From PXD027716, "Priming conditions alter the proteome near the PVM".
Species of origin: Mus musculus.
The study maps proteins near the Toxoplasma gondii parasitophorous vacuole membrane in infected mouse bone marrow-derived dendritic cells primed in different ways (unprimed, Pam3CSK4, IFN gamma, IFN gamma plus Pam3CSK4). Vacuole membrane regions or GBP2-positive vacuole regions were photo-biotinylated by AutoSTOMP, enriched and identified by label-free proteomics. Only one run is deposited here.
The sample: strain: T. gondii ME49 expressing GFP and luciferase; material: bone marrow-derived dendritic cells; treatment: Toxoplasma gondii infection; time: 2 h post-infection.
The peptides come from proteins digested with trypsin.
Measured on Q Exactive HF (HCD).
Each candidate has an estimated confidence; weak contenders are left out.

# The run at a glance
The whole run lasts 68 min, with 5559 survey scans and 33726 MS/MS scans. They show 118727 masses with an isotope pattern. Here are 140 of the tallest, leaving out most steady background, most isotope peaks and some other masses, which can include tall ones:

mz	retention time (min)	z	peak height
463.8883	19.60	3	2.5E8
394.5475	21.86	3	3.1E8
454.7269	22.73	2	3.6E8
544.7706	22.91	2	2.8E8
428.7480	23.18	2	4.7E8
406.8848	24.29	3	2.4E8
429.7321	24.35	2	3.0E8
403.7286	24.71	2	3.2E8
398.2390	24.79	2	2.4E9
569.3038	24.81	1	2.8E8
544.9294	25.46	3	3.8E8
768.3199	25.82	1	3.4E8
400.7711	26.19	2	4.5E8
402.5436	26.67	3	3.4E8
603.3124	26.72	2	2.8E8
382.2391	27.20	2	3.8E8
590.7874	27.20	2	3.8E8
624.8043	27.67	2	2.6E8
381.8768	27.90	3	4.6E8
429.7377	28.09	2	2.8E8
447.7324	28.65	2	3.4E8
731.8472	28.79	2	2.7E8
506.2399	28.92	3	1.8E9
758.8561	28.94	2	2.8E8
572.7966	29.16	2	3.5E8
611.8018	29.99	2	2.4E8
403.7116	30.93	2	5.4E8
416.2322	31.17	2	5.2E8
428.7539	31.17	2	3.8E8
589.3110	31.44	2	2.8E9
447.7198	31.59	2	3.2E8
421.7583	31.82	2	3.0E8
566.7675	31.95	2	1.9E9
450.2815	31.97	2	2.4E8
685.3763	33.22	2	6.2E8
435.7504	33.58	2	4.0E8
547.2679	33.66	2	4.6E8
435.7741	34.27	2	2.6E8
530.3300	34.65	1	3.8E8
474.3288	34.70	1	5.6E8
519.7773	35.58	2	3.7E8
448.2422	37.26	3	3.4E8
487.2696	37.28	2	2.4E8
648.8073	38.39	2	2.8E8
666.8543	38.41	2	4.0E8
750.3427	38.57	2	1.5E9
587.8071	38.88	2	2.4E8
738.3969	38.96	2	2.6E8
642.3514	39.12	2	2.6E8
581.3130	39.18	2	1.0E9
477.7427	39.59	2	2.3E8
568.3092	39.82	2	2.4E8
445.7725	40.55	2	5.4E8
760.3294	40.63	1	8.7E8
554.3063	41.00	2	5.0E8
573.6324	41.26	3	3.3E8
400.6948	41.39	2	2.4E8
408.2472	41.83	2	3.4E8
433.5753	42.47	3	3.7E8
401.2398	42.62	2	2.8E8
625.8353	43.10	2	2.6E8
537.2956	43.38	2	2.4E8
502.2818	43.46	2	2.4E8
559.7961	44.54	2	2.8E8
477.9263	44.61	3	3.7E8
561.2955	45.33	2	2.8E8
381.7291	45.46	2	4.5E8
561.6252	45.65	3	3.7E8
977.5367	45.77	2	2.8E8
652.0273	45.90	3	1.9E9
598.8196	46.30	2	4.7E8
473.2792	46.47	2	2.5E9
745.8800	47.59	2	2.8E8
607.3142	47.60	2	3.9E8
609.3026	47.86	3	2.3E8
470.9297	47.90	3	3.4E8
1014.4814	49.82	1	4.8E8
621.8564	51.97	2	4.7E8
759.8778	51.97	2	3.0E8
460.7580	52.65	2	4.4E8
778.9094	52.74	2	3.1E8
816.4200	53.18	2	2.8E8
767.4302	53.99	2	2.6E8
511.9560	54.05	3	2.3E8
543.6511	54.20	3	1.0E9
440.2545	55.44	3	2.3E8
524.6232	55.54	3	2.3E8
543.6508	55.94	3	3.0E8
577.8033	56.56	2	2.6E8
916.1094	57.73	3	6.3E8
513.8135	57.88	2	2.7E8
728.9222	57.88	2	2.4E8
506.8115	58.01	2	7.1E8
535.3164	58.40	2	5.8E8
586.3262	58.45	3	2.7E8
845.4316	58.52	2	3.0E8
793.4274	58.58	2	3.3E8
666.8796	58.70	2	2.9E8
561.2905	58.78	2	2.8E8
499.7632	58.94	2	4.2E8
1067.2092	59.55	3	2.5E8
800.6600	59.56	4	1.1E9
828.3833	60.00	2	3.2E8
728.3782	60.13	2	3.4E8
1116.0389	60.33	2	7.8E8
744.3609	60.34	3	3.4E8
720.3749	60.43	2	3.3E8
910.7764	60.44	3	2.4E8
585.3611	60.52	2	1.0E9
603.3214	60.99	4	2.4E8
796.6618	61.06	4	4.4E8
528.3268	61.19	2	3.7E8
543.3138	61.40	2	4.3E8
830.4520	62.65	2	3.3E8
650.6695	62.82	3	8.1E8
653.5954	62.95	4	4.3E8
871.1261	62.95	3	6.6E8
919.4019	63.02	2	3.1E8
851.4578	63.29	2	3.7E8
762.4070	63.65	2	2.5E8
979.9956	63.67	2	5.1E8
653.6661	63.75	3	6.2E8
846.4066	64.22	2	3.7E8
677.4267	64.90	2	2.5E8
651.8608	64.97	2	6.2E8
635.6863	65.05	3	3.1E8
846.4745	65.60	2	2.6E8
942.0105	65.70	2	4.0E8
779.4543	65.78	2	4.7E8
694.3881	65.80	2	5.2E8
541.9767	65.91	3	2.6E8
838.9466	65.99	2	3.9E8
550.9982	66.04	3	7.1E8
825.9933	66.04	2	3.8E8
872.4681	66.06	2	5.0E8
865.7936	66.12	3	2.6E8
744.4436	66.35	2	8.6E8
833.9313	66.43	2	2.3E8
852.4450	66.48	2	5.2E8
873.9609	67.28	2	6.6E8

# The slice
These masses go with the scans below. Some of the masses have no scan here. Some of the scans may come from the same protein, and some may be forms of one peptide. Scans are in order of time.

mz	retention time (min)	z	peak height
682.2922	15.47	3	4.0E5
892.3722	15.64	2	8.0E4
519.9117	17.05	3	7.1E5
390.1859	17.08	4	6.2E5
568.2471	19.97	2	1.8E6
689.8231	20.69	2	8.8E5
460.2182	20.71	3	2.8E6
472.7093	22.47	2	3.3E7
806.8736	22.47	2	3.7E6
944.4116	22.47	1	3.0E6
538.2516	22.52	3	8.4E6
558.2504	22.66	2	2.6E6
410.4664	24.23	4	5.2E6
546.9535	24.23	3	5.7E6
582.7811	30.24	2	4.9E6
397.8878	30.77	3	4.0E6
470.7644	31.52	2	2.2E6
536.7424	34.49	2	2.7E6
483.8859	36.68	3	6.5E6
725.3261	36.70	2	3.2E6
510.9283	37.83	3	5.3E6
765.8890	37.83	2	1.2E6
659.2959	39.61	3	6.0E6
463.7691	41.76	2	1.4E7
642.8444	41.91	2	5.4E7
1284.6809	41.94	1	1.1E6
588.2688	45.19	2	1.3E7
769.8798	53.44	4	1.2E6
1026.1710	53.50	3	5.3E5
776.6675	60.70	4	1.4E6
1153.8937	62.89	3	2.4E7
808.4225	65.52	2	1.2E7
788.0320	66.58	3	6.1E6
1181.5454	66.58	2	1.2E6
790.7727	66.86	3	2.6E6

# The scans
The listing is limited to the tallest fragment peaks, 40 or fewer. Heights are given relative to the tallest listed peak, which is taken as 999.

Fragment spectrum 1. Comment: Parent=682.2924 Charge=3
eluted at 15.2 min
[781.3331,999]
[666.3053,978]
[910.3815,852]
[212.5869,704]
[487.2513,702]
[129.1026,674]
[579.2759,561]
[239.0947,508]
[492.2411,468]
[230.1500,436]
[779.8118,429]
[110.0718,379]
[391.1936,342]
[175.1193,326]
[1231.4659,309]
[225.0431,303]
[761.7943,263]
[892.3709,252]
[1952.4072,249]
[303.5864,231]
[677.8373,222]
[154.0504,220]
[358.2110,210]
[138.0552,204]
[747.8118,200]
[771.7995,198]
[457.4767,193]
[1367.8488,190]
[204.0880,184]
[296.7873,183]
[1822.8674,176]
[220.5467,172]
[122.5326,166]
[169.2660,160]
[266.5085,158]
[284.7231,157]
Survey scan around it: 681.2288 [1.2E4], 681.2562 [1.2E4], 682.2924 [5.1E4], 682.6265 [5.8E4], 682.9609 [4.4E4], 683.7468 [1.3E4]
Assigned peaks: 175.1193 (y1), 391.1936 (y3), 492.2411 (y4), 579.2759 (y5), 666.3053 (y6), 781.3331 (y7), 910.3815 (y8), 1231.4659 (y11), 779.8118 (y14++), 230.1500 (b2), 358.2110 (b3), 487.2513 (b4), 892.3709 (y8-H2O), 747.8118 (y14-CH4SO++)
Putative IDs: {"TKQEPTESSM(ox)EDSSTTDR": "99%"}

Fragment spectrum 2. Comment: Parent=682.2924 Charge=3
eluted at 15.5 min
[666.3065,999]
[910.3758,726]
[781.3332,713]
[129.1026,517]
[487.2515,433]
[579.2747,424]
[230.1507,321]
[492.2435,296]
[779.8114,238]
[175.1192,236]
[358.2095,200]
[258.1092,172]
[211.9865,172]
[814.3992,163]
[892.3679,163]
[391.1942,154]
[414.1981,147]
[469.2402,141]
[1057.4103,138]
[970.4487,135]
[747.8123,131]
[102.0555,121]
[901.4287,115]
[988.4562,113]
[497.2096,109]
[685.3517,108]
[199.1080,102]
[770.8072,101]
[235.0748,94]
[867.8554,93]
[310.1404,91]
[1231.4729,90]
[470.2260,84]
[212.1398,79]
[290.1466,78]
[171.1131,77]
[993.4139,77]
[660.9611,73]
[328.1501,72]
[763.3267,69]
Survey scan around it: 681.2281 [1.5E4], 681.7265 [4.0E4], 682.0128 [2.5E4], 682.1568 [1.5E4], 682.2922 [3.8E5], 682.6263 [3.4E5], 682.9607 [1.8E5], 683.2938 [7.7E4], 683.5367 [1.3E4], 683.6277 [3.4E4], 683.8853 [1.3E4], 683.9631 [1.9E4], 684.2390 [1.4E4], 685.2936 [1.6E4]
Same precursor as scan 1 and at about the same time. Recurring here: scan 1's y3, y4, y5, y6, y7, y8, y11 and y14++.
Assigned peaks: 175.1192 (y1), 290.1466 (y2), 391.1942 (y3), 492.2435 (y4), 579.2747 (y5), 666.3065 (y6), 781.3332 (y7), 910.3758 (y8), 1057.4103 (y9), 1231.4729 (y11), 779.8114 (y14++), 230.1507 (b2), 358.2095 (b3), 487.2515 (b4), 685.3517 (b6), 814.3992 (b7), 901.4287 (b8), 988.4562 (b9), 763.3267 (y7-H2O), 892.3679 (y8-H2O), 993.4139 (y9-CH4SO), 747.8123 (y14-CH4SO++), 770.8072 (y14-H2O++), 212.1398 (b2-H2O), 469.2402 (b4-H2O), 470.2260 (b4-NH3), 970.4487 (b9-H2O), 660.9611 (precursor-CH4SO+++), 171.1131 (internal-PT-CO), 199.1080 (internal-PT), 235.0748 (internal-SM(ox)), 258.1092 (internal-QE), 310.1404 (internal-EPT-H2O), 328.1501 (internal-EPT), 102.0555 (imm. E)
Putative IDs: {"TKQEPTESSM(ox)EDSSTTDR": "99%"}

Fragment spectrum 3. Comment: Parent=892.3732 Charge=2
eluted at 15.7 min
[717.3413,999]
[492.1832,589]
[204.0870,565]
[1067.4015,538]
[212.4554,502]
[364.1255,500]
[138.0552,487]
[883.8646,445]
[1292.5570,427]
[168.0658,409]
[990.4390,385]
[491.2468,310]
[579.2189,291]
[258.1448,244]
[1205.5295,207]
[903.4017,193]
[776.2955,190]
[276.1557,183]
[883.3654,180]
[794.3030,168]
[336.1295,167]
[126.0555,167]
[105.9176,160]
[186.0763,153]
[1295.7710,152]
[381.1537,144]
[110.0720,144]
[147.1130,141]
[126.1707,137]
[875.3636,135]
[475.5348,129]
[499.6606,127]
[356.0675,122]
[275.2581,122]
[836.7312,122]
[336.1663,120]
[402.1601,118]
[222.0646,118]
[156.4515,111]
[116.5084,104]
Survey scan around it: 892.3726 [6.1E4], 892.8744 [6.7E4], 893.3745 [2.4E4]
Assigned peaks: 147.1130 (y1), 276.1557 (y2), 491.2468 (y4), 717.3413 (y6), 903.4017 (y8), 990.4390 (y9), 1205.5295 (y11), 1292.5570 (y12), 364.1255 (b3), 492.1832 (b4), 579.2189 (b5), 794.3030 (b7), 1067.4015 (b10), 258.1448 (y2-H2O), 776.2955 (b7-H2O), 336.1295 (a3), 883.3654 (precursor-H2O++), 883.8646 (precursor-NH3++), 381.1537 (internal-DHQ), 402.1601 (internal-QSGE), 110.0720 (imm. H)
Putative IDs: {"(pyro)-QDHQSSQSGEPESQEK": "99%"}

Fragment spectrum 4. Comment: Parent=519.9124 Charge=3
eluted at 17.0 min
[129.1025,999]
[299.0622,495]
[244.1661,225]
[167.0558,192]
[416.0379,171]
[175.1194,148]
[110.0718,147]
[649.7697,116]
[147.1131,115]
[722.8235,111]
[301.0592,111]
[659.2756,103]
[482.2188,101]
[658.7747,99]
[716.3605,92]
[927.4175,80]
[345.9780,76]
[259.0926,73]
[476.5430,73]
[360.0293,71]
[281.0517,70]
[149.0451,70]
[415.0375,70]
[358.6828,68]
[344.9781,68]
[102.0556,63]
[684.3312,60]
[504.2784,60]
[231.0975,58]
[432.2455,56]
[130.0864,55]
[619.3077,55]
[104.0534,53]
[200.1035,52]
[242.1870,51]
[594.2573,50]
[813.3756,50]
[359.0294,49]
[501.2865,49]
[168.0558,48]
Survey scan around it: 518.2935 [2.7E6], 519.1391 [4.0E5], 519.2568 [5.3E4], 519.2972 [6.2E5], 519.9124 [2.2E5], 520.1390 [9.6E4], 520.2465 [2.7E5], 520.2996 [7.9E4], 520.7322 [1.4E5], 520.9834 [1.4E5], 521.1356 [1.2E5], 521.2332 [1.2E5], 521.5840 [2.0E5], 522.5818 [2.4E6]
Assigned peaks: 147.1131 (y1), 244.1661 (y2), 432.2455 (y4), 684.3312 (y6), 813.3756 (y7), 927.4175 (y8), 594.2573 (y10++), 658.7747 (y11++), 722.8235 (y12++), 482.2188 (y12+++), 242.1870 (b2), 129.1025 (y1-H2O), 130.0864 (y1-NH3), 649.7697 (y11-H2O++), 102.0556 (imm. E), 104.0534 (imm. M), 110.0718 (imm. H), 659.2756 (y11++ iso1)
Putative IDs: {"IKEEMNEDHSTPK": "99%"}

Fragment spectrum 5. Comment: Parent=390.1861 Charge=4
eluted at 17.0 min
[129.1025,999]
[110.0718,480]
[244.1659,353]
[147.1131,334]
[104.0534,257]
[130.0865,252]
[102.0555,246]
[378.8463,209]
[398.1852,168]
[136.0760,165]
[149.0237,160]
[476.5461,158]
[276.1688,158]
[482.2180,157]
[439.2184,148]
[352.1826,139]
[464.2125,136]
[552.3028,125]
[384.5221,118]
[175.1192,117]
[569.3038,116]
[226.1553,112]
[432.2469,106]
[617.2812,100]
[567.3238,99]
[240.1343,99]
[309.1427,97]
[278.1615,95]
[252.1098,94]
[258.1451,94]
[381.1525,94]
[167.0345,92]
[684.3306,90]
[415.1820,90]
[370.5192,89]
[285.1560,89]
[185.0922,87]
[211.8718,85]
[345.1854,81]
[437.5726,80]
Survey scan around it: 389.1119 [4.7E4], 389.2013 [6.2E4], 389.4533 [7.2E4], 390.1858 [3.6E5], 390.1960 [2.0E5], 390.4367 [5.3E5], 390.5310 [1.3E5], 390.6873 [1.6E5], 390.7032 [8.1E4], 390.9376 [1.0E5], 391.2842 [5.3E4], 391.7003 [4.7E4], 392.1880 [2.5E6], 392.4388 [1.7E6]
Same neutral mass as scan 4, in a different charge state and at about the same time. The peaks in common include scan 4's y1, y2, y4, y6 and y12+++.
Assigned peaks: 147.1131 (y1), 244.1659 (y2), 432.2469 (y4), 569.3038 (y5), 285.1560 (y5++), 684.3306 (y6), 464.2125 (y8++), 482.2180 (y12+++), 129.1025 (y1-H2O), 130.0865 (y1-NH3), 226.1553 (y2-H2O), 398.1852 (y7-H2O++), 102.0555 (imm. E), 104.0534 (imm. M), 110.0718 (imm. H)
Putative IDs: {"IKEEMNEDHSTPK": "99%"}

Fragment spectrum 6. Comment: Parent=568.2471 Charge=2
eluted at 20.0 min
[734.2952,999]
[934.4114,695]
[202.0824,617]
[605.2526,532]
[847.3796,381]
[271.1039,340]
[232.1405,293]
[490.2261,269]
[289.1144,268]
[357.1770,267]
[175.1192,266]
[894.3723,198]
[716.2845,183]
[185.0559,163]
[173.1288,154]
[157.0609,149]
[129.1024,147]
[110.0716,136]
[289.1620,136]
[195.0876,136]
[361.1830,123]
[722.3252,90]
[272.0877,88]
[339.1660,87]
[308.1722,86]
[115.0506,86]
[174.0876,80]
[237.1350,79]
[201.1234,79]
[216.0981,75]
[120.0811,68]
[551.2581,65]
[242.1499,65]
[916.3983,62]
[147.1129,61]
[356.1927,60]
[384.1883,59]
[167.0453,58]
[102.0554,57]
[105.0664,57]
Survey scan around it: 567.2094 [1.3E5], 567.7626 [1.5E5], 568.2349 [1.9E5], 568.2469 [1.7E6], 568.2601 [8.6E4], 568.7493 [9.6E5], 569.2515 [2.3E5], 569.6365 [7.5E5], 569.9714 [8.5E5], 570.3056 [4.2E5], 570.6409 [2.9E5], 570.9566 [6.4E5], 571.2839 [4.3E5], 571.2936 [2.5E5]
Assigned peaks: 175.1192 (y1), 232.1405 (y2), 361.1830 (y3), 490.2261 (y4), 605.2526 (y5), 734.2952 (y6), 847.3796 (y7), 934.4114 (y8), 202.0824 (b2), 289.1144 (b3), 716.2845 (y6-H2O), 916.3983 (y8-H2O), 185.0559 (b2-NH3), 271.1039 (b3-H2O), 272.0877 (b3-NH3), 384.1883 (b4-H2O), 174.0876 (a2), 173.1288 (internal-SL-CO), 201.1234 (internal-SL), 102.0554 (imm. E)
Putative IDs: {"SNSLEDEEGR": "99%"}

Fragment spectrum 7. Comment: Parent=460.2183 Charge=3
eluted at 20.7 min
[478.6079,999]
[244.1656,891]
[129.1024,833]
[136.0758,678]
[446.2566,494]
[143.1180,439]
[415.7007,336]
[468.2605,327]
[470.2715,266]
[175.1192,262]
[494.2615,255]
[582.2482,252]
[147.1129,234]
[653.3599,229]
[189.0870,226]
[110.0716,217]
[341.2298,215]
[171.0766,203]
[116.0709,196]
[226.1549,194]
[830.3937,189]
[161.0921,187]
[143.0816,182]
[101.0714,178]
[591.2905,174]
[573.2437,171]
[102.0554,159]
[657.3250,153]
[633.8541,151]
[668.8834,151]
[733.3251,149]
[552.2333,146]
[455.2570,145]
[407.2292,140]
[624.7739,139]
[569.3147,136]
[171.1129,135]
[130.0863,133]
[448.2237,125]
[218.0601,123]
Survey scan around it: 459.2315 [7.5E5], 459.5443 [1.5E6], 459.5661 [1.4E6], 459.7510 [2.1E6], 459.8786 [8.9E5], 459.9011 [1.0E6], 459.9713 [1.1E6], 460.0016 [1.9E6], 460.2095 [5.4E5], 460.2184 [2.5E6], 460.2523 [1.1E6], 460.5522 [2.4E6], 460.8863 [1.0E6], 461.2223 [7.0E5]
Assigned peaks: 147.1129 (y1), 244.1656 (y2), 407.2292 (y3), 494.2615 (y4), 657.3250 (y5), 129.1024 (y1-H2O), 130.0863 (y1-NH3), 226.1549 (y2-H2O), 624.7739 (y10-NH3++), 101.0714 (imm. Q), 110.0716 (imm. H), 136.0758 (imm. Y)
Putative IDs: {"IQHNNDYSYPK": "99%"}

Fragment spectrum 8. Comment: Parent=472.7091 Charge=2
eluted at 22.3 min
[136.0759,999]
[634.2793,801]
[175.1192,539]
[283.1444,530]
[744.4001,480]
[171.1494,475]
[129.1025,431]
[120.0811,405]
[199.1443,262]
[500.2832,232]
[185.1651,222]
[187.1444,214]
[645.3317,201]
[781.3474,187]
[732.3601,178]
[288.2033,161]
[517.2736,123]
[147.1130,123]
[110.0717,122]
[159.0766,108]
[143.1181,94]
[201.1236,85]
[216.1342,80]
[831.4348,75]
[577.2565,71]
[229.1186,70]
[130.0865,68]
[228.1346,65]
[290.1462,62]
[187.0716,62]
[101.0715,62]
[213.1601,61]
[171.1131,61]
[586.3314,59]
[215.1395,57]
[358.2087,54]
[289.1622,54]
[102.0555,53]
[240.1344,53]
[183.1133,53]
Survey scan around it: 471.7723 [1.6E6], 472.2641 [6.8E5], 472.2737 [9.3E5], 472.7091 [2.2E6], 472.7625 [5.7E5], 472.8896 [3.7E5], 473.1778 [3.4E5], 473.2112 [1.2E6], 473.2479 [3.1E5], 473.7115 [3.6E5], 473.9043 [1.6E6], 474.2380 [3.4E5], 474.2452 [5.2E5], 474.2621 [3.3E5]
Assigned peaks: 175.1192 (y1), 290.1462 (y2), 577.2565 (y5), 634.2793 (y6), 781.3474 (y7), 283.1444 (a2), 159.0766 (internal-GT), 102.0555 (imm. E), 120.0811 (imm. F), 136.0759 (imm. Y)
Putative IDs: {"YFGGTEDR": "99%"}

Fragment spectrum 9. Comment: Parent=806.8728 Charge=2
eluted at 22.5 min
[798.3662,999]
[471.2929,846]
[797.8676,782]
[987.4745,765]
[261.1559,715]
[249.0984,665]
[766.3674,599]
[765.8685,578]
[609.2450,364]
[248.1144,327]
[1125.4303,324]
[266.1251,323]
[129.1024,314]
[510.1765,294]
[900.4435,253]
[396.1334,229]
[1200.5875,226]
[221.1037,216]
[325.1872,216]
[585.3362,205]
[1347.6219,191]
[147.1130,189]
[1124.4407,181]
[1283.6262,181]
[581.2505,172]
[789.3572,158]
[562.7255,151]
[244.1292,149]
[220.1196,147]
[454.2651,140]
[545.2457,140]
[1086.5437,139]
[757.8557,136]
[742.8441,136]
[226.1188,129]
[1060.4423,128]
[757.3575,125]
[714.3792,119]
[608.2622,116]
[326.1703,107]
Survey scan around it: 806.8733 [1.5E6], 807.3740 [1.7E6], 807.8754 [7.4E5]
Assigned peaks: 147.1130 (y1), 261.1559 (y2), 471.2929 (y4), 585.3362 (y5), 714.3792 (y6), 900.4435 (y8), 987.4745 (y9), 1086.5437 (y10), 1200.5875 (y11), 1347.6219 (y12), 742.8441 (y13++), 266.1251 (b2), 129.1024 (y1-H2O), 244.1292 (y2-NH3), 454.2651 (y4-NH3), 1283.6262 (y12-CH4SO), 248.1144 (b2-H2O), 249.0984 (b2-NH3), 396.1334 (b3-NH3), 510.1765 (b4-NH3), 608.2622 (b5-H2O), 609.2450 (b5-NH3), 1124.4407 (b10-H2O), 1125.4303 (b10-NH3), 562.7255 (b10-H2O++), 797.8676 (precursor-H2O++), 798.3662 (precursor-NH3++), 325.1872 (internal-NPL)
Putative IDs: {"QHM(ox)NVSGEENPLNK": "99%"}

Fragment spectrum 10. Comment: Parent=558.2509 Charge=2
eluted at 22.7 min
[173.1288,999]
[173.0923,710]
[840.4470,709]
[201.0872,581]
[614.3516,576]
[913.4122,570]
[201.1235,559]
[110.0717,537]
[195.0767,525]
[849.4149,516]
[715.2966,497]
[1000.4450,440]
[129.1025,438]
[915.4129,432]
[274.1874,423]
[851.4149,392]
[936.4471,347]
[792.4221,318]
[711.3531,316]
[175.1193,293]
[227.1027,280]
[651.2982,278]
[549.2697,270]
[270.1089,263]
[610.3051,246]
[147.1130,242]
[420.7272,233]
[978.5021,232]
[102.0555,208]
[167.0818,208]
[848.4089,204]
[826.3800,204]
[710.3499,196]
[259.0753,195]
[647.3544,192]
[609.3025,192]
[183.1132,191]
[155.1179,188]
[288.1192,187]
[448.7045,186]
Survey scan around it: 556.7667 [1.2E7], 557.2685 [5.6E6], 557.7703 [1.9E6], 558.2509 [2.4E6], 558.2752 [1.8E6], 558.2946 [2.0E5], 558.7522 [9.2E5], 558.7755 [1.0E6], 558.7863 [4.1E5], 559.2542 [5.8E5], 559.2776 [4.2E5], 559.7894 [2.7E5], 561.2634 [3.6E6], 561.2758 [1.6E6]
Assigned peaks: 147.1130 (y1), 715.2966 (y5), 915.4129 (y7), 201.0872 (b2), 288.1192 (b3), 129.1025 (y1-H2O), 651.2982 (y5-CH4SO), 851.4149 (y7-CH4SO), 270.1089 (b3-H2O), 173.0923 (a2), 102.0555 (imm. E)
Putative IDs: {"AESIYEEM(ox)K": "99%"}

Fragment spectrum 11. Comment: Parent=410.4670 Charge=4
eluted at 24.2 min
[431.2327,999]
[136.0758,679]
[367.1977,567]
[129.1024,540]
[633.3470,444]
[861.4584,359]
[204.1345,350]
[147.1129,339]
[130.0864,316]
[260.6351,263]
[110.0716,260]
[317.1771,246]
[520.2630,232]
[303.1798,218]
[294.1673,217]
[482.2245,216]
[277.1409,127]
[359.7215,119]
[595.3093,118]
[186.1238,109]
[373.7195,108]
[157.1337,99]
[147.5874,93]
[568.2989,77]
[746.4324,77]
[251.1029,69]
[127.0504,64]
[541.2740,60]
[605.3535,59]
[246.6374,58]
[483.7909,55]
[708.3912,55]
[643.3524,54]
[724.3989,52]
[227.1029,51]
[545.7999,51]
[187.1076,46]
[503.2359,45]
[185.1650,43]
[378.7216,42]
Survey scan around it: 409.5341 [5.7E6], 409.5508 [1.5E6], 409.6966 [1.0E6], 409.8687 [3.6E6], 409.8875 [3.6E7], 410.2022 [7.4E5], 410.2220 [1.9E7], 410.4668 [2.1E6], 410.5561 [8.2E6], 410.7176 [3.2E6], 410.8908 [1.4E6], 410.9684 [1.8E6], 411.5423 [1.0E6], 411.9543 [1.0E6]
Assigned peaks: 643.3524 (y5), 378.7216 (y6++), 483.7909 (y8++), 605.3535 (y10++)
Putative IDs: {"GDQEKDPLLQDKPR": "90%"}
Apparently also in the isolation window: HRPELIDYGK (3+), giving 147.1129 (y1), 204.1345 (y2), 294.1673 (b2), 367.1977 (y3), 482.2245 (y4), 520.2630 (b4), 595.3093 (y5), 633.3470 (b5), 708.3912 (y6), 746.4324 (b6), 861.4584 (b7)

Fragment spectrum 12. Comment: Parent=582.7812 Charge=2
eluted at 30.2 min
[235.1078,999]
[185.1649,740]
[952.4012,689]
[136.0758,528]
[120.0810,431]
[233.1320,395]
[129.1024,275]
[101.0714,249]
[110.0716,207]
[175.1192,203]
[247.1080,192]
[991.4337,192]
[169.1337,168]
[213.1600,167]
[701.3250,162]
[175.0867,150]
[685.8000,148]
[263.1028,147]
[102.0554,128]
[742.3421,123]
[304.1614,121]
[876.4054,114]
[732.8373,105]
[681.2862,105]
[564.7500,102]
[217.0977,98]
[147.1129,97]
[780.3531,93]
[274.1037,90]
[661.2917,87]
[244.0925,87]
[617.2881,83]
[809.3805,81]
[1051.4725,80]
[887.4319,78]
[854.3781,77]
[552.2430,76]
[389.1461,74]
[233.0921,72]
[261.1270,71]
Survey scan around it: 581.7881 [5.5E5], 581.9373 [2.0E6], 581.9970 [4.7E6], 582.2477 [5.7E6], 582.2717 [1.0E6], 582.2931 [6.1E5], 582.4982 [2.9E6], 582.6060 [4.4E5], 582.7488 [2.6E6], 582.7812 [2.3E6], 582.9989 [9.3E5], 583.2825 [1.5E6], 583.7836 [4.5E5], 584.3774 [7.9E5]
Assigned peaks: 147.1129 (y1), 780.3531 (y6), 952.4012 (y8), 1051.4725 (y9), 213.1600 (b2), 129.1024 (y1-H2O), 185.1649 (a2), 101.0714 (imm. Q), 120.0810 (imm. F)
Putative IDs: {"LVGDQDQFDK": "80%", "something else": "20%"}

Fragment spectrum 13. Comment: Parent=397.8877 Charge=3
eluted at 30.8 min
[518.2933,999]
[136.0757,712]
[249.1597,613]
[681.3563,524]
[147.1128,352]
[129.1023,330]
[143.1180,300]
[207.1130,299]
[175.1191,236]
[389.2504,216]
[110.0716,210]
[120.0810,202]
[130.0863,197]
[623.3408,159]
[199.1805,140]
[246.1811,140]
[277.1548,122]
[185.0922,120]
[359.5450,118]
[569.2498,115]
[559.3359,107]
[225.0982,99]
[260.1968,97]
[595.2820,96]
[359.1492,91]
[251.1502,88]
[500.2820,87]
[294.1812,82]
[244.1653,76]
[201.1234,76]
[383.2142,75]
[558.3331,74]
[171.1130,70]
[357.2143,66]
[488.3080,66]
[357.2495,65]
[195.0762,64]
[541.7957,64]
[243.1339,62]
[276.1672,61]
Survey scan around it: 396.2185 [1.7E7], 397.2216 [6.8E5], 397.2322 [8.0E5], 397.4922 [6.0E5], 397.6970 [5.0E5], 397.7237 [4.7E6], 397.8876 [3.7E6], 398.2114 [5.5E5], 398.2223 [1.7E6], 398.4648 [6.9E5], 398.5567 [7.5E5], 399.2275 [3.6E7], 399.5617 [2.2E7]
Assigned peaks: 147.1128 (y1), 260.1968 (y2), 359.5450 (y9+++), 129.1023 (y1-H2O), 130.0863 (y1-NH3), 195.0762 (b2-H2O), 185.0922 (a2), 110.0716 (imm. H)
Putative IDs: {"DPNNQLHIIK": "60%", "something else": "40%"}

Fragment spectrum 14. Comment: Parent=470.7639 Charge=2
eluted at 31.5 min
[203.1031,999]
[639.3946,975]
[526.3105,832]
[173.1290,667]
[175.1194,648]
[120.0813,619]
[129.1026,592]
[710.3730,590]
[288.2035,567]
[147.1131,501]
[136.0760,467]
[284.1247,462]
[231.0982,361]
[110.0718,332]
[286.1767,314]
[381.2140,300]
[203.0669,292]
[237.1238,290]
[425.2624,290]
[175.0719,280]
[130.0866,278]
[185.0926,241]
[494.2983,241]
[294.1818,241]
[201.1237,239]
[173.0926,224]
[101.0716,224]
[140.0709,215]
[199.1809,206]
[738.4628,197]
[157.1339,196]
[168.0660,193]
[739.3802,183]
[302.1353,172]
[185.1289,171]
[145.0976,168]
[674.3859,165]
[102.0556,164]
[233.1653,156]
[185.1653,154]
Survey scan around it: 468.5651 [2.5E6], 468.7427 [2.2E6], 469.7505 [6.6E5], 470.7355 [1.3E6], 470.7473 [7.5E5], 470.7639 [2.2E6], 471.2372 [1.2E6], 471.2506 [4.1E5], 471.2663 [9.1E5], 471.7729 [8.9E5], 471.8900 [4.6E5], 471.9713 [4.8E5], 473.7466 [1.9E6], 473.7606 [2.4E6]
Assigned peaks: 175.1194 (y1), 288.2035 (y2), 425.2624 (y3), 526.3105 (y4), 639.3946 (y5), 738.4628 (y6), 203.0669 (b2), 302.1353 (b3), 284.1247 (b3-H2O), 175.0719 (a2), 110.0718 (imm. H)
Putative IDs: {"DSVLTHLR": "99%"}

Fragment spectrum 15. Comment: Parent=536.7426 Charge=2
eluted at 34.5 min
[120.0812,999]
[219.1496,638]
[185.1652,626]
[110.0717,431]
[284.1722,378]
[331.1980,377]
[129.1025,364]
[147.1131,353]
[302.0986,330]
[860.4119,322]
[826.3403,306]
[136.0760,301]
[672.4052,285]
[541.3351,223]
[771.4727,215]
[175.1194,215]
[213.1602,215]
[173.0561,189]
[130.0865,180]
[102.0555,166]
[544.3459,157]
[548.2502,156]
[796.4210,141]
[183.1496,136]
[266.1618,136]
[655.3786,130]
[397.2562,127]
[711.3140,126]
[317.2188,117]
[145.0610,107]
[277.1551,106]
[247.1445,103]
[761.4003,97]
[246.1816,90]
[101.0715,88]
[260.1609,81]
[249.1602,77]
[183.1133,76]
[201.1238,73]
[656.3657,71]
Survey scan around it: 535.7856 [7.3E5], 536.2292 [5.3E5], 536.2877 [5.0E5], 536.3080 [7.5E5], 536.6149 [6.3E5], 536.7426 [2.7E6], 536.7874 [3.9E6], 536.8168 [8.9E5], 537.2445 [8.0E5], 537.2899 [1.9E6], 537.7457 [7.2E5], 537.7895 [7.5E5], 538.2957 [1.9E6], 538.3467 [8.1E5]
Assigned peaks: 147.1131 (y1), 284.1722 (y2), 397.2562 (y3), 548.2502 (y4), 711.3140 (y5), 826.3403 (y6), 247.1445 (b2), 129.1025 (y1-H2O), 130.0865 (y1-NH3), 266.1618 (y2-H2O), 219.1496 (a2), 110.0717 (imm. H), 120.0812 (imm. F), 136.0760 (imm. Y)
Putative IDs: {"FVDYC(triox)LHK": "90%"}

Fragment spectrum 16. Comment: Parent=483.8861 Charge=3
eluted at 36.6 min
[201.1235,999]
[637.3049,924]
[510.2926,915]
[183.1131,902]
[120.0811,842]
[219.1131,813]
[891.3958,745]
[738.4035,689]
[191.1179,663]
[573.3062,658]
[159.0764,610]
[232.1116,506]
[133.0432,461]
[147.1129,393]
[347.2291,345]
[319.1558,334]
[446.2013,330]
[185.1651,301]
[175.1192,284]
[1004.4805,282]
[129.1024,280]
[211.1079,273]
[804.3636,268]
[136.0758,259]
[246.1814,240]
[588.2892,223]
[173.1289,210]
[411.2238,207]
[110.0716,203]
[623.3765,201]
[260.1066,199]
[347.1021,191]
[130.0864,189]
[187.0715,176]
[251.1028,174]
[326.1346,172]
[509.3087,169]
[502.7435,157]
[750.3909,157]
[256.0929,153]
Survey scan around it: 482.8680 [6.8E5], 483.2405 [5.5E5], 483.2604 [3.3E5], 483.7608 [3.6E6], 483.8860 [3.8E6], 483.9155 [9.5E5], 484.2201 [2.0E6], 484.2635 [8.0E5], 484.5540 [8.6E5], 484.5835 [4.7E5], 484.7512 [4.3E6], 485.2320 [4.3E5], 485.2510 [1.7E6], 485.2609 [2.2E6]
Assigned peaks: 175.1192 (y1), 588.2892 (y4), 804.3636 (y6), 891.3958 (y7), 446.2013 (y7++), 1004.4805 (y8), 502.7435 (y8++), 187.0715 (b2), 347.1021 (b3), 159.0764 (a2), 110.0716 (imm. H), 120.0811 (imm. F), 133.0432 (imm. C(cam))
Putative IDs: {"DAC(cam)VISSEFHER": "99%"}
Apparently also in the isolation window: EVDIYTVK (2+), giving 147.1129 (y1), 246.1814 (y2), 347.2291 (y3), 510.2926 (y4), 623.3765 (y5), 738.4035 (y6)

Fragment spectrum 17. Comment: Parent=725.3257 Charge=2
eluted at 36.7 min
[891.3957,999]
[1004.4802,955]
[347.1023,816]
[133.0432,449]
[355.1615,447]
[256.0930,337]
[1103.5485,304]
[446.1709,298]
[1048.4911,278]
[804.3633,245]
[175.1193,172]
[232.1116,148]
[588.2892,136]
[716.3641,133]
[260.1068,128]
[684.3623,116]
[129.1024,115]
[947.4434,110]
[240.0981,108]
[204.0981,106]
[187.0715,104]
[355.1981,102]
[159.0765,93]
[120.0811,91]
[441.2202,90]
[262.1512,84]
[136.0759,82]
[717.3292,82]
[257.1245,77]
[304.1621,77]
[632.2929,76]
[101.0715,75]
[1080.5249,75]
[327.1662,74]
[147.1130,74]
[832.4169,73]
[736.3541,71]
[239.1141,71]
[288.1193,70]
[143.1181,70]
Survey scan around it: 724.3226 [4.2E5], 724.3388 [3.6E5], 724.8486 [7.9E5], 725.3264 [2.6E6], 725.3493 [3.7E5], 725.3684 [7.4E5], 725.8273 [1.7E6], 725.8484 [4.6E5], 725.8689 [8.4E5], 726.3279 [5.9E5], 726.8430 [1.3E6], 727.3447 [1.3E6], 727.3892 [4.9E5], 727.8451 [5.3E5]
Same neutral mass as scan 16, at another charge and at about the same time. Shared peaks include that scan's b2, b3, y1, y4, y6, y7 and y8.
Assigned peaks: 175.1193 (y1), 304.1621 (y2), 441.2202 (y3), 588.2892 (y4), 717.3292 (y5), 804.3633 (y6), 891.3957 (y7), 1004.4802 (y8), 1103.5485 (y9), 632.2929 (y10++), 187.0715 (b2), 347.1023 (b3), 446.1709 (b4), 159.0765 (a2), 232.1116 (internal-C(cam)V-CO), 260.1068 (internal-C(cam)V), 120.0811 (imm. F), 133.0432 (imm. C(cam))
Putative IDs: {"DAC(cam)VISSEFHER": "99%"}

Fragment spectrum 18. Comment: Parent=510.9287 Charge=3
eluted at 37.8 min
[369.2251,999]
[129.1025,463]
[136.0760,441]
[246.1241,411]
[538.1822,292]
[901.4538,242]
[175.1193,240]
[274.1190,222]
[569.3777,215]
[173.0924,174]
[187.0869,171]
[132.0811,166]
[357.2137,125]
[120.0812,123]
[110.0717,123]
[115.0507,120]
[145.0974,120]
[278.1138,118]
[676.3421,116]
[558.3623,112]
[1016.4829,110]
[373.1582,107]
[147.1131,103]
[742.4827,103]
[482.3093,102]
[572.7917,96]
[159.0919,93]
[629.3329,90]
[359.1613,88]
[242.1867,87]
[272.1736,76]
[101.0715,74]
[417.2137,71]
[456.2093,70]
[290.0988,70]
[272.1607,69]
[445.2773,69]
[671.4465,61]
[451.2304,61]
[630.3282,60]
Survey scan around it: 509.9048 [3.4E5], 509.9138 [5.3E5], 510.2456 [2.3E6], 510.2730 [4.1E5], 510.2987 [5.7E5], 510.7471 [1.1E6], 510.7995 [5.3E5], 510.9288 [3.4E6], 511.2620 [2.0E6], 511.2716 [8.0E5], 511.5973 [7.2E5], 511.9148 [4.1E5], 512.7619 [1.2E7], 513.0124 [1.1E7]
Assigned peaks: 147.1131 (y1), 676.3421 (y5), 901.4538 (y7), 451.2304 (y7++), 1016.4829 (y8), 572.7917 (y9++), 629.3329 (y10++), 274.1190 (b2), 630.3282 (b5), 129.1025 (y1-H2O), 246.1241 (a2), 357.2137 (internal-IKD), 101.0715 (imm. Q), 159.0919 (imm. W)
Putative IDs: {"SWIKDPQTNQWK": "99%"}
Apparently also in the isolation window: YNALLAVQK (2+), giving 278.1138 (b2), 445.2773 (y4), 558.3623 (y5), 671.4465 (y6), 742.4827 (y7)

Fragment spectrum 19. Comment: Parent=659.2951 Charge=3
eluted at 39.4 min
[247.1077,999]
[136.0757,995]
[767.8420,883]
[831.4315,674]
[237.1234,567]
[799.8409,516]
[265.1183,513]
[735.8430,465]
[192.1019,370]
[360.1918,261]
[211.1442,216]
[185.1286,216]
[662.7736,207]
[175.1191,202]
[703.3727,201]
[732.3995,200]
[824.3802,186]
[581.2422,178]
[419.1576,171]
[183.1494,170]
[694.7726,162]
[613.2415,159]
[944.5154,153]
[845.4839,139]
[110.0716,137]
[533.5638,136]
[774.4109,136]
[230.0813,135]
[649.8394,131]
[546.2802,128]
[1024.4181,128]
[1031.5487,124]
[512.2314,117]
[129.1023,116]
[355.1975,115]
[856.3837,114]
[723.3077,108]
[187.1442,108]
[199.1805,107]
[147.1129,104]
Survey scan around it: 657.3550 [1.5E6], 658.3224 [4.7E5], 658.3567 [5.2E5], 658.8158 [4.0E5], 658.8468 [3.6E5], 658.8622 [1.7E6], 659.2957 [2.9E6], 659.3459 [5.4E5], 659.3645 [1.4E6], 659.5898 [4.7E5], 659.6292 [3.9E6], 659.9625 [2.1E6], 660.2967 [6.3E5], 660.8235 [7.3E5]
Assigned peaks: 175.1191 (y1), 723.3077 (y7), 613.2415 (y11++), 694.7726 (y12++), 799.8409 (y14++), 533.5638 (y14+++), 856.3837 (y15++), 265.1183 (b2), 1024.4181 (y10-CH4SO), 581.2422 (y11-CH4SO++), 662.7736 (y12-CH4SO++), 767.8420 (y14-CH4SO++), 824.3802 (y15-CH4SO++), 247.1077 (b2-H2O), 360.1918 (b3-H2O), 237.1234 (a2), 183.1494 (internal-LP-CO), 211.1442 (internal-LP), 110.0716 (imm. H), 136.0757 (imm. Y)
Putative IDs: {"YTLPLYHAMM(diox)GGSEM(ox)AR": "25%", "YTLPLYHAM(diox)MGGSEM(ox)AR": "15%", "something else": "60%"}
These differ only in where the modification sits.

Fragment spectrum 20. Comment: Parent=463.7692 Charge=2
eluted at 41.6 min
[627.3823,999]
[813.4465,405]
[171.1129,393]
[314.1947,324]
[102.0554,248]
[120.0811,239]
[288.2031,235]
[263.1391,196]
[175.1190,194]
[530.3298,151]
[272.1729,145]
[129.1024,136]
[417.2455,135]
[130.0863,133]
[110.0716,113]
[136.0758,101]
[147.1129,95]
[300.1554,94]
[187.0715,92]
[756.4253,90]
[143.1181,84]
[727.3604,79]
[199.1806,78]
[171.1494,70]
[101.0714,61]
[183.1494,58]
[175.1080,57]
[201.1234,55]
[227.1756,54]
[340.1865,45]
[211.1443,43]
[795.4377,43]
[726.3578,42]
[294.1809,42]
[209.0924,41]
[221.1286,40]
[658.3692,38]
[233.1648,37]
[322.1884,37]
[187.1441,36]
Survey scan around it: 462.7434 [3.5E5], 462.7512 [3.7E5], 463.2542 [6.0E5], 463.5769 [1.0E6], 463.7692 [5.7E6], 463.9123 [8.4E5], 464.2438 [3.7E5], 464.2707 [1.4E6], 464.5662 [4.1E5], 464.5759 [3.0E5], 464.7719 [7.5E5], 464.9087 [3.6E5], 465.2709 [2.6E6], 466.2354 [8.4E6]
Assigned peaks: 175.1190 (y1), 288.2031 (y2), 417.2455 (y3), 530.3298 (y4), 627.3823 (y5), 314.1947 (y5++), 756.4253 (y6), 813.4465 (y7), 171.1129 (b2), 300.1554 (b3), 795.4377 (y7-H2O), 143.1181 (a2), 183.1494 (internal-PL-CO), 187.0715 (internal-GE), 211.1443 (internal-PL), 340.1865 (internal-EPL), 102.0554 (imm. E)
Putative IDs: {"LGEPLELR": "99%"}

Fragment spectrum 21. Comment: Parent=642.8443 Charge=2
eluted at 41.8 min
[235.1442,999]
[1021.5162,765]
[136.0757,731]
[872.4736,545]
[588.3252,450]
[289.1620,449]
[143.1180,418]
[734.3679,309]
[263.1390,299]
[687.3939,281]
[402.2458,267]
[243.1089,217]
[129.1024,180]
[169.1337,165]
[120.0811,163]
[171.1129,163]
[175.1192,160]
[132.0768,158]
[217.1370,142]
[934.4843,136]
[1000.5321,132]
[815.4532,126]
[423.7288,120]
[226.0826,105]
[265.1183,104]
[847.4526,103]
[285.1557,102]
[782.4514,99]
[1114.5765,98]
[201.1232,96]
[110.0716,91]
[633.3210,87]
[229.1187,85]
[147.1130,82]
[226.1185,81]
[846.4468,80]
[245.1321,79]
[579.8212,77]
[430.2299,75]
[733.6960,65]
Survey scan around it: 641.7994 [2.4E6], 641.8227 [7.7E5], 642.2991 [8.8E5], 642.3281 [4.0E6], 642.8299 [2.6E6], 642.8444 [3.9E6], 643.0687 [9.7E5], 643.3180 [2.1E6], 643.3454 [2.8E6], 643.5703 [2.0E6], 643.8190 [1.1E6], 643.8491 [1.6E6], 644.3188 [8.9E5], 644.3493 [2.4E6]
Assigned peaks: 175.1192 (y1), 289.1620 (y3), 402.2458 (y4), 588.3252 (y5), 687.3939 (y6), 815.4532 (y7), 872.4736 (y8), 1000.5321 (y9), 1114.5765 (y10), 171.1129 (b2), 285.1557 (b3), 143.1180 (a2)
Putative IDs: {"GINQGQVWIGGR": "99%"}
Apparently also in the isolation window: YVSSLTEEISR (2+), giving 263.1390 (b2), 633.3210 (y5), 734.3679 (y6), 847.4526 (y7), 934.4843 (y8), 1021.5162 (y9)

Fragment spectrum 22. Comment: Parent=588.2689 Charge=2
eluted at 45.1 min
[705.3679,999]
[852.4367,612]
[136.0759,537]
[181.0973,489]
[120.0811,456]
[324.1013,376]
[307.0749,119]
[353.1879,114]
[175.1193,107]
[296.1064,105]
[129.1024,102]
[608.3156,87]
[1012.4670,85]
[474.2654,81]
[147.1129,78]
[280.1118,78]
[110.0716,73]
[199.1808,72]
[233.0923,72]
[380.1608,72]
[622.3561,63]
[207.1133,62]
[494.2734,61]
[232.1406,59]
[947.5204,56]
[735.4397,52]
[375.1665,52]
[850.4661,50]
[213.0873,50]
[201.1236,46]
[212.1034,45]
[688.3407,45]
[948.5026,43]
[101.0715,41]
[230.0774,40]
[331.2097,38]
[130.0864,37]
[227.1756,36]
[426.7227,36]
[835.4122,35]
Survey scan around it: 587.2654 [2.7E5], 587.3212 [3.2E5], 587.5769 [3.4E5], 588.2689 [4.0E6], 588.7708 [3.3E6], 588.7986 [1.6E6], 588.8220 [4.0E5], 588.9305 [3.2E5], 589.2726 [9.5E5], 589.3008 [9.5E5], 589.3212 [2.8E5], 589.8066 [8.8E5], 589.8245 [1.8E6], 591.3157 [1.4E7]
Assigned peaks: none made
Putative IDs: no peptide assigned

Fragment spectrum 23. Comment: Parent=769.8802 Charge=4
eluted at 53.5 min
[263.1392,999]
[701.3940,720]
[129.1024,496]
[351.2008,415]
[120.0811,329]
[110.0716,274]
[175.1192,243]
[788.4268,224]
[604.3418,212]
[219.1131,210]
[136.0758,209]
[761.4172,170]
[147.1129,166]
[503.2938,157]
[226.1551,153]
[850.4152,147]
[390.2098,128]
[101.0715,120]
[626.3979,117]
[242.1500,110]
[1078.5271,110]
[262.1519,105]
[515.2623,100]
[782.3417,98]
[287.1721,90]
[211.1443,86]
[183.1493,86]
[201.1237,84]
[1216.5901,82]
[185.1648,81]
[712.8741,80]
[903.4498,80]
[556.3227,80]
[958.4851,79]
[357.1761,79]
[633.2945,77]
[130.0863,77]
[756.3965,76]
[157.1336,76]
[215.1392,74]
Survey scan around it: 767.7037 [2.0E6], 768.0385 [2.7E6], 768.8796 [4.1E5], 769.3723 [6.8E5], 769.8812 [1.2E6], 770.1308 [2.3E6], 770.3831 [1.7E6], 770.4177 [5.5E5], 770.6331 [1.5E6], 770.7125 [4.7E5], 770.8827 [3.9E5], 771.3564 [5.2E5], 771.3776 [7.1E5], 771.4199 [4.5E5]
Assigned peaks: 175.1192 (y1), 262.1519 (y2), 390.2098 (y3), 503.2938 (y4), 604.3418 (y5), 701.3940 (y6), 351.2008 (y6++), 788.4268 (y7), 903.4498 (y8), 1216.5901 (y11), 226.1551 (b2), 958.4851 (b8), 515.2623 (b9++), 1078.5271 (b19-H2O++), 183.1493 (internal-PL-CO), 211.1443 (internal-PL), 215.1392 (internal-TL), 242.1500 (internal-LQ), 101.0715 (imm. Q), 110.0716 (imm. H), 120.0811 (imm. F), 136.0758 (imm. Y)
Putative IDs: {"KPPLFNM(ox)NAM(ox)SALYHIAQNDSPTLQSR": "90%"}

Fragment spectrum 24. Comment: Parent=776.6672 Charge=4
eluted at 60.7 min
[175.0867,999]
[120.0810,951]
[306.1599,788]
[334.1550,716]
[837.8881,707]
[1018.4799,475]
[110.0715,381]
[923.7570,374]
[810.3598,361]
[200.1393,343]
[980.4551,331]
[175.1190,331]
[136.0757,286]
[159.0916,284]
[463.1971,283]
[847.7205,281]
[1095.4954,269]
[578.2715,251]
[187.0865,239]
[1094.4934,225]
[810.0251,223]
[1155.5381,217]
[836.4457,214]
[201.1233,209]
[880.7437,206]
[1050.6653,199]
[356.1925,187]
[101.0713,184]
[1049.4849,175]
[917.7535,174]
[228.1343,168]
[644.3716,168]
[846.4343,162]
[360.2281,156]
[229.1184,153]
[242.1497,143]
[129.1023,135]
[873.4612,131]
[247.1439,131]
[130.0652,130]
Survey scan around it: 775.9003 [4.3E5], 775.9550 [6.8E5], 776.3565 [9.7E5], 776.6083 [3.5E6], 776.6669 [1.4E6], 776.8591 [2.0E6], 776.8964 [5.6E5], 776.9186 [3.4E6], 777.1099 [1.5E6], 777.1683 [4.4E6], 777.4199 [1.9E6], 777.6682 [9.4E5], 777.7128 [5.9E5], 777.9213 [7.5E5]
Assigned peaks: 175.1190 (y1), 1050.6653 (y9), 836.4457 (y22+++), 228.1343 (b2), 356.1925 (b3), 200.1393 (a2), 101.0713 (imm. Q), 110.0715 (imm. H)
Putative IDs: {"NIQLQPEQLDC(cam)GAAHLQHPLTILQPLR": "60%", "something else": "40%"}
Apparently also in the isolation window: FWEVISDEHGIDPTGTYHGDSDLQLDR (4+), giving 334.1550 (b2), 463.1971 (b3), 644.3716 (y5), 846.4343 (y7), 1018.4799 (y9), 1155.5381 (y10)

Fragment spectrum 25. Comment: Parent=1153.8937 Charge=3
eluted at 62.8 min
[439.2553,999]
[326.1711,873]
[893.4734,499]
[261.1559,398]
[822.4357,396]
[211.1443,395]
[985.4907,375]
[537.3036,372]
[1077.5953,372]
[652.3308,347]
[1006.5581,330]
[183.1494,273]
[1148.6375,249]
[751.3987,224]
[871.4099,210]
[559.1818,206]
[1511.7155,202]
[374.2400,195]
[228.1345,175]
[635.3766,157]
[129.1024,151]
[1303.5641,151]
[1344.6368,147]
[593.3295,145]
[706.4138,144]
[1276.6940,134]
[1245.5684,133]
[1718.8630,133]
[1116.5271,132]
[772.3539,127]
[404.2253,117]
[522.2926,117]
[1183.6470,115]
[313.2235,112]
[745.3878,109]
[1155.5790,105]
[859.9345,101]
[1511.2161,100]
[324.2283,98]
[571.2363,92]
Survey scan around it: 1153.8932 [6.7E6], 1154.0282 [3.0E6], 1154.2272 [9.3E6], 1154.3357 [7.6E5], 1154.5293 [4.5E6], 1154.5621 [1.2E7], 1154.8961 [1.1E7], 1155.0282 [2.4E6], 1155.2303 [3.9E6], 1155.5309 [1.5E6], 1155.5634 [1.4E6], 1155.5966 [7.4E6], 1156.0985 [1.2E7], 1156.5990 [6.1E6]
Assigned peaks: none made
Putative IDs: not identified

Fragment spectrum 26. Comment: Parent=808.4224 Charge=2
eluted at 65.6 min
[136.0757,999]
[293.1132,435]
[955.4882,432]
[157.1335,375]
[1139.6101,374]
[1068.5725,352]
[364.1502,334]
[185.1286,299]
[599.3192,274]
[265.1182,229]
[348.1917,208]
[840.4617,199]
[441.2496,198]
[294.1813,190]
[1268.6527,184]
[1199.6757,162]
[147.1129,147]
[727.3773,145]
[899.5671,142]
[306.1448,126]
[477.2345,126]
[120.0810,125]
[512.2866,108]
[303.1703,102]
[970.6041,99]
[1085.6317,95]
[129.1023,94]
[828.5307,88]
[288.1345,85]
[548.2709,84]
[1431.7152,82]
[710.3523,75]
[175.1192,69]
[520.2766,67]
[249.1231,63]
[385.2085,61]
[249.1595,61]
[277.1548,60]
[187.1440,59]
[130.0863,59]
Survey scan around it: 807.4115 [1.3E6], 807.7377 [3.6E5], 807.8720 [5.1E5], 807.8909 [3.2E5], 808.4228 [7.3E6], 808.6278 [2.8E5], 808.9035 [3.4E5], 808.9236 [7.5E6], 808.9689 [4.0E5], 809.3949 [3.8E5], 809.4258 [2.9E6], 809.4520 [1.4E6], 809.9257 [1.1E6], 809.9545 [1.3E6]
Assigned peaks: 147.1129 (y1), 294.1813 (y2), 441.2496 (y3), 512.2866 (y4), 599.3192 (y5), 727.3773 (y6), 840.4617 (y7), 955.4882 (y8), 1068.5725 (y9), 1139.6101 (y10), 1268.6527 (y11), 1431.7152 (y12), 185.1286 (b2), 348.1917 (b3), 477.2345 (b4), 548.2709 (b5), 129.1023 (y1-H2O), 130.0863 (y1-NH3), 277.1548 (y2-NH3), 710.3523 (y6-NH3), 157.1335 (a2), 520.2766 (a5), 265.1182 (internal-YE-CO), 288.1345 (internal-SAF-H2O), 293.1132 (internal-YE), 306.1448 (internal-SAF), 364.1502 (internal-YEA), 120.0810 (imm. F), 136.0757 (imm. Y)
Putative IDs: {"ALYEALDLQSAFFK": "99%"}

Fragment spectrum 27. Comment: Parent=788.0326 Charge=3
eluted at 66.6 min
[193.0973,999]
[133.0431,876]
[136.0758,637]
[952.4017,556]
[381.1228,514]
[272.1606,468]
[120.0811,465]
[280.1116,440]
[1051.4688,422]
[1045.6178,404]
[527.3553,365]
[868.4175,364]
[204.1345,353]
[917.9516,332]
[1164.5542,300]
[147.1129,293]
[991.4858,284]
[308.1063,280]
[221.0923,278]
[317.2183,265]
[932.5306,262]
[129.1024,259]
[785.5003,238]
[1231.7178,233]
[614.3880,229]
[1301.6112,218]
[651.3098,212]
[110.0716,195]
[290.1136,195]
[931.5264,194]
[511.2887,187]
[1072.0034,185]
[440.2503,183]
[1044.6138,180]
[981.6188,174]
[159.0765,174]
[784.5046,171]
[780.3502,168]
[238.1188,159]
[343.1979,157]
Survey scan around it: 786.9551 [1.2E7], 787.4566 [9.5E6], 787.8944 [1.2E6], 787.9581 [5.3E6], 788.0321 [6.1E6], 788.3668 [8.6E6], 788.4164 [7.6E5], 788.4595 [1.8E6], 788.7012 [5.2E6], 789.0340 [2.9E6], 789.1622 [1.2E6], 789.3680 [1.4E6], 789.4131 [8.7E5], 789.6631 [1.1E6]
Assigned peaks: 147.1129 (y1), 780.3502 (y6), 952.4017 (y8), 1051.4688 (y9), 1164.5542 (y10), 1301.6112 (y11), 651.3098 (y11++), 868.4175 (y15++), 917.9516 (y16++), 991.4858 (y17++), 221.0923 (b2), 381.1228 (b3), 129.1024 (y1-H2O), 193.0973 (a2), 280.1116 (internal-C(cam)F-CO), 308.1063 (internal-C(cam)F), 110.0716 (imm. H), 120.0811 (imm. F), 133.0431 (imm. C(cam)), 136.0758 (imm. Y)
Putative IDs: {"GYC(cam)FVSYLAHLVGDQDQFDK": "99%"}

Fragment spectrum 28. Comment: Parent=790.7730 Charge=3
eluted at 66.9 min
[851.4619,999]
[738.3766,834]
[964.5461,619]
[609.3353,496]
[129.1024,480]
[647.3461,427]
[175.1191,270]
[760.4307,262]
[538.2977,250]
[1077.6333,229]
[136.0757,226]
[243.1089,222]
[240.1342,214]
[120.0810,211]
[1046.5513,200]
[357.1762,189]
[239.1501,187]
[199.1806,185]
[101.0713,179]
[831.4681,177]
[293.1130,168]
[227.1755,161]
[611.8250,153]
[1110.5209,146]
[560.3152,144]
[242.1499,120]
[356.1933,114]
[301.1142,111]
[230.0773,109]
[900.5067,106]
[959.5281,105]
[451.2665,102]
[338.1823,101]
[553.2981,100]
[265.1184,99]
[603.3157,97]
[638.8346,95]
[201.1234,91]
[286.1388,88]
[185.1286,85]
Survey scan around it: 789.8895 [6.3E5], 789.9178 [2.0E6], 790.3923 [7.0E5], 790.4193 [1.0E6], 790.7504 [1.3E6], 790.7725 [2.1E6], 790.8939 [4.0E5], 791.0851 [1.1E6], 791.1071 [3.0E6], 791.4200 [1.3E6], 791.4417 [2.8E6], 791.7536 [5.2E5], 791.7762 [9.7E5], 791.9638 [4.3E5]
Assigned peaks: 175.1191 (y1), 338.1823 (y2), 451.2665 (y3), 538.2977 (y4), 609.3353 (y5), 738.3766 (y6), 851.4619 (y7), 964.5461 (y8), 1077.6333 (y9), 611.8250 (b12++), 647.3461 (b13++), 760.4307 (b15++), 239.1501 (b2-H2O), 240.1342 (b2-NH3), 120.0810 (b2-H2O++), 603.3157 (b12-NH3++), 638.8346 (b13-NH3++), 101.0713 (a1), 185.1286 (internal-AI), 199.1806 (internal-LL-CO), 201.1234 (internal-SI), 227.1755 (internal-LL), 230.0773 (internal-ND), 286.1388 (internal-GLD), 301.1142 (internal-NDA), 357.1762 (internal-GLDA), 553.2981 (internal-PGIGLD), 136.0757 (imm. Y)
Putative IDs: {"QKPGIGLDAINDALLLEASIYR": "90%"}

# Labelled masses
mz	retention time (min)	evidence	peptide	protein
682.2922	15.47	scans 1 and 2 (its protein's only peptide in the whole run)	TKQEPTESSM(ox)EDSSTTDR	Btaf1 (rests on one peptide)
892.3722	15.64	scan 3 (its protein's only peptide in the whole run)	(pyro)-QDHQSSQSGEPESQEK	Prpf38b (rests on one peptide)
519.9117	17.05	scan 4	IKEEMNEDHSTPK	Taok3
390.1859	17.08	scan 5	IKEEMNEDHSTPK	Taok3
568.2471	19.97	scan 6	SNSLEDEEGR	Trappc8
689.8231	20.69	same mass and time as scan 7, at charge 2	IQHNNDYSYPK	Trappc8
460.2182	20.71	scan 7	IQHNNDYSYPK	Trappc8
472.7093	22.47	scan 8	YFGGTEDR	Fscn1
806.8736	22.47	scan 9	QHM(ox)NVSGEENPLNK	Rnpep
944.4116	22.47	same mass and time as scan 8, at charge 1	YFGGTEDR	Fscn1
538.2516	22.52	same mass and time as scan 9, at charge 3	QHM(ox)NVSGEENPLNK	Rnpep
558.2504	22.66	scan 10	AESIYEEM(ox)K	Trappc8
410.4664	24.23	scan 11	GDQEKDPLLQDKPR	Gpnmb
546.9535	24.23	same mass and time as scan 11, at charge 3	GDQEKDPLLQDKPR	Gpnmb
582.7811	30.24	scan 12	LVGDQDQFDK (uncertain)	Rnpep, if the peptide is right
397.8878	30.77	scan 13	DPNNQLHIIK (uncertain)	Trappc8, if the peptide is right
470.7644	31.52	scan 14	DSVLTHLR	Abcg1
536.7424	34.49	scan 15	FVDYC(triox)LHK	Taok3
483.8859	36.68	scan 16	DAC(cam)VISSEFHER	Tm9sf2
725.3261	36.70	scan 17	DAC(cam)VISSEFHER	Tm9sf2
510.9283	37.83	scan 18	SWIKDPQTNQWK	Mpeg1
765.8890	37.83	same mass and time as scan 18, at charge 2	SWIKDPQTNQWK	Mpeg1
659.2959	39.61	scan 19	YTLPLYHAMM(diox)GGSEM(ox)AR (only a guess)	Rnpep, if the peptide is right
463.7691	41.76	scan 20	LGEPLELR	Mpeg1
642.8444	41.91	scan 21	GINQGQVWIGGR	Prg2
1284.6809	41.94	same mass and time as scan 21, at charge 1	GINQGQVWIGGR	Prg2
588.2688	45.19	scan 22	not assigned	-
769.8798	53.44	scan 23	KPPLFNM(ox)NAM(ox)SALYHIAQNDSPTLQSR	Taok3
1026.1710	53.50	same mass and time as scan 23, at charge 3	KPPLFNM(ox)NAM(ox)SALYHIAQNDSPTLQSR	Taok3
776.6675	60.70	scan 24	NIQLQPEQLDC(cam)GAAHLQHPLTILQPLR (uncertain)	Plxnd1, if the peptide is right
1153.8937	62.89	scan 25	not assigned	-
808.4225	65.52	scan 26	ALYEALDLQSAFFK	Fdps
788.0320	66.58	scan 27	GYC(cam)FVSYLAHLVGDQDQFDK	Rnpep
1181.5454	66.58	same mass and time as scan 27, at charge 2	GYC(cam)FVSYLAHLVGDQDQFDK	Rnpep
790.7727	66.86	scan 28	QKPGIGLDAINDALLLEASIYR	Fdps

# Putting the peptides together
- Scans 4, 5, 15 and 23: 3 peptides of Serine/threonine-protein kinase TAO3 (Taok3, Q8BYC6). These scans cover residues 218-244, 253-260 and 563-575 of its 898 residues.
- Scans 6, 7 and 10: 3 peptides of Trafficking protein particle complex 8 (Trappc8, A0A286YCX6). These scans cover residues 173-183, 207-215 and 1088-1097 of its 1437 residues. Scan 13 may belong here too.
- Scans 9 and 27: 2 peptides of Aminopeptidase B (Rnpep, Q8VCT3). These scans cover residues 381-394 and 417-436 of its 650 residues. Scans 12 and 19 may belong here too.
- Scans 18 and 20: 2 peptides of Macrophage-expressed gene 1 protein (Mpeg1, A1L314). These scans cover residues 617-636 of its 713 residues.
- Scans 26 and 28: 2 peptides of Farnesyl pyrophosphate synthase (Fdps, Q920E5). These scans cover residues 120-141 and 303-316 of its 353 residues.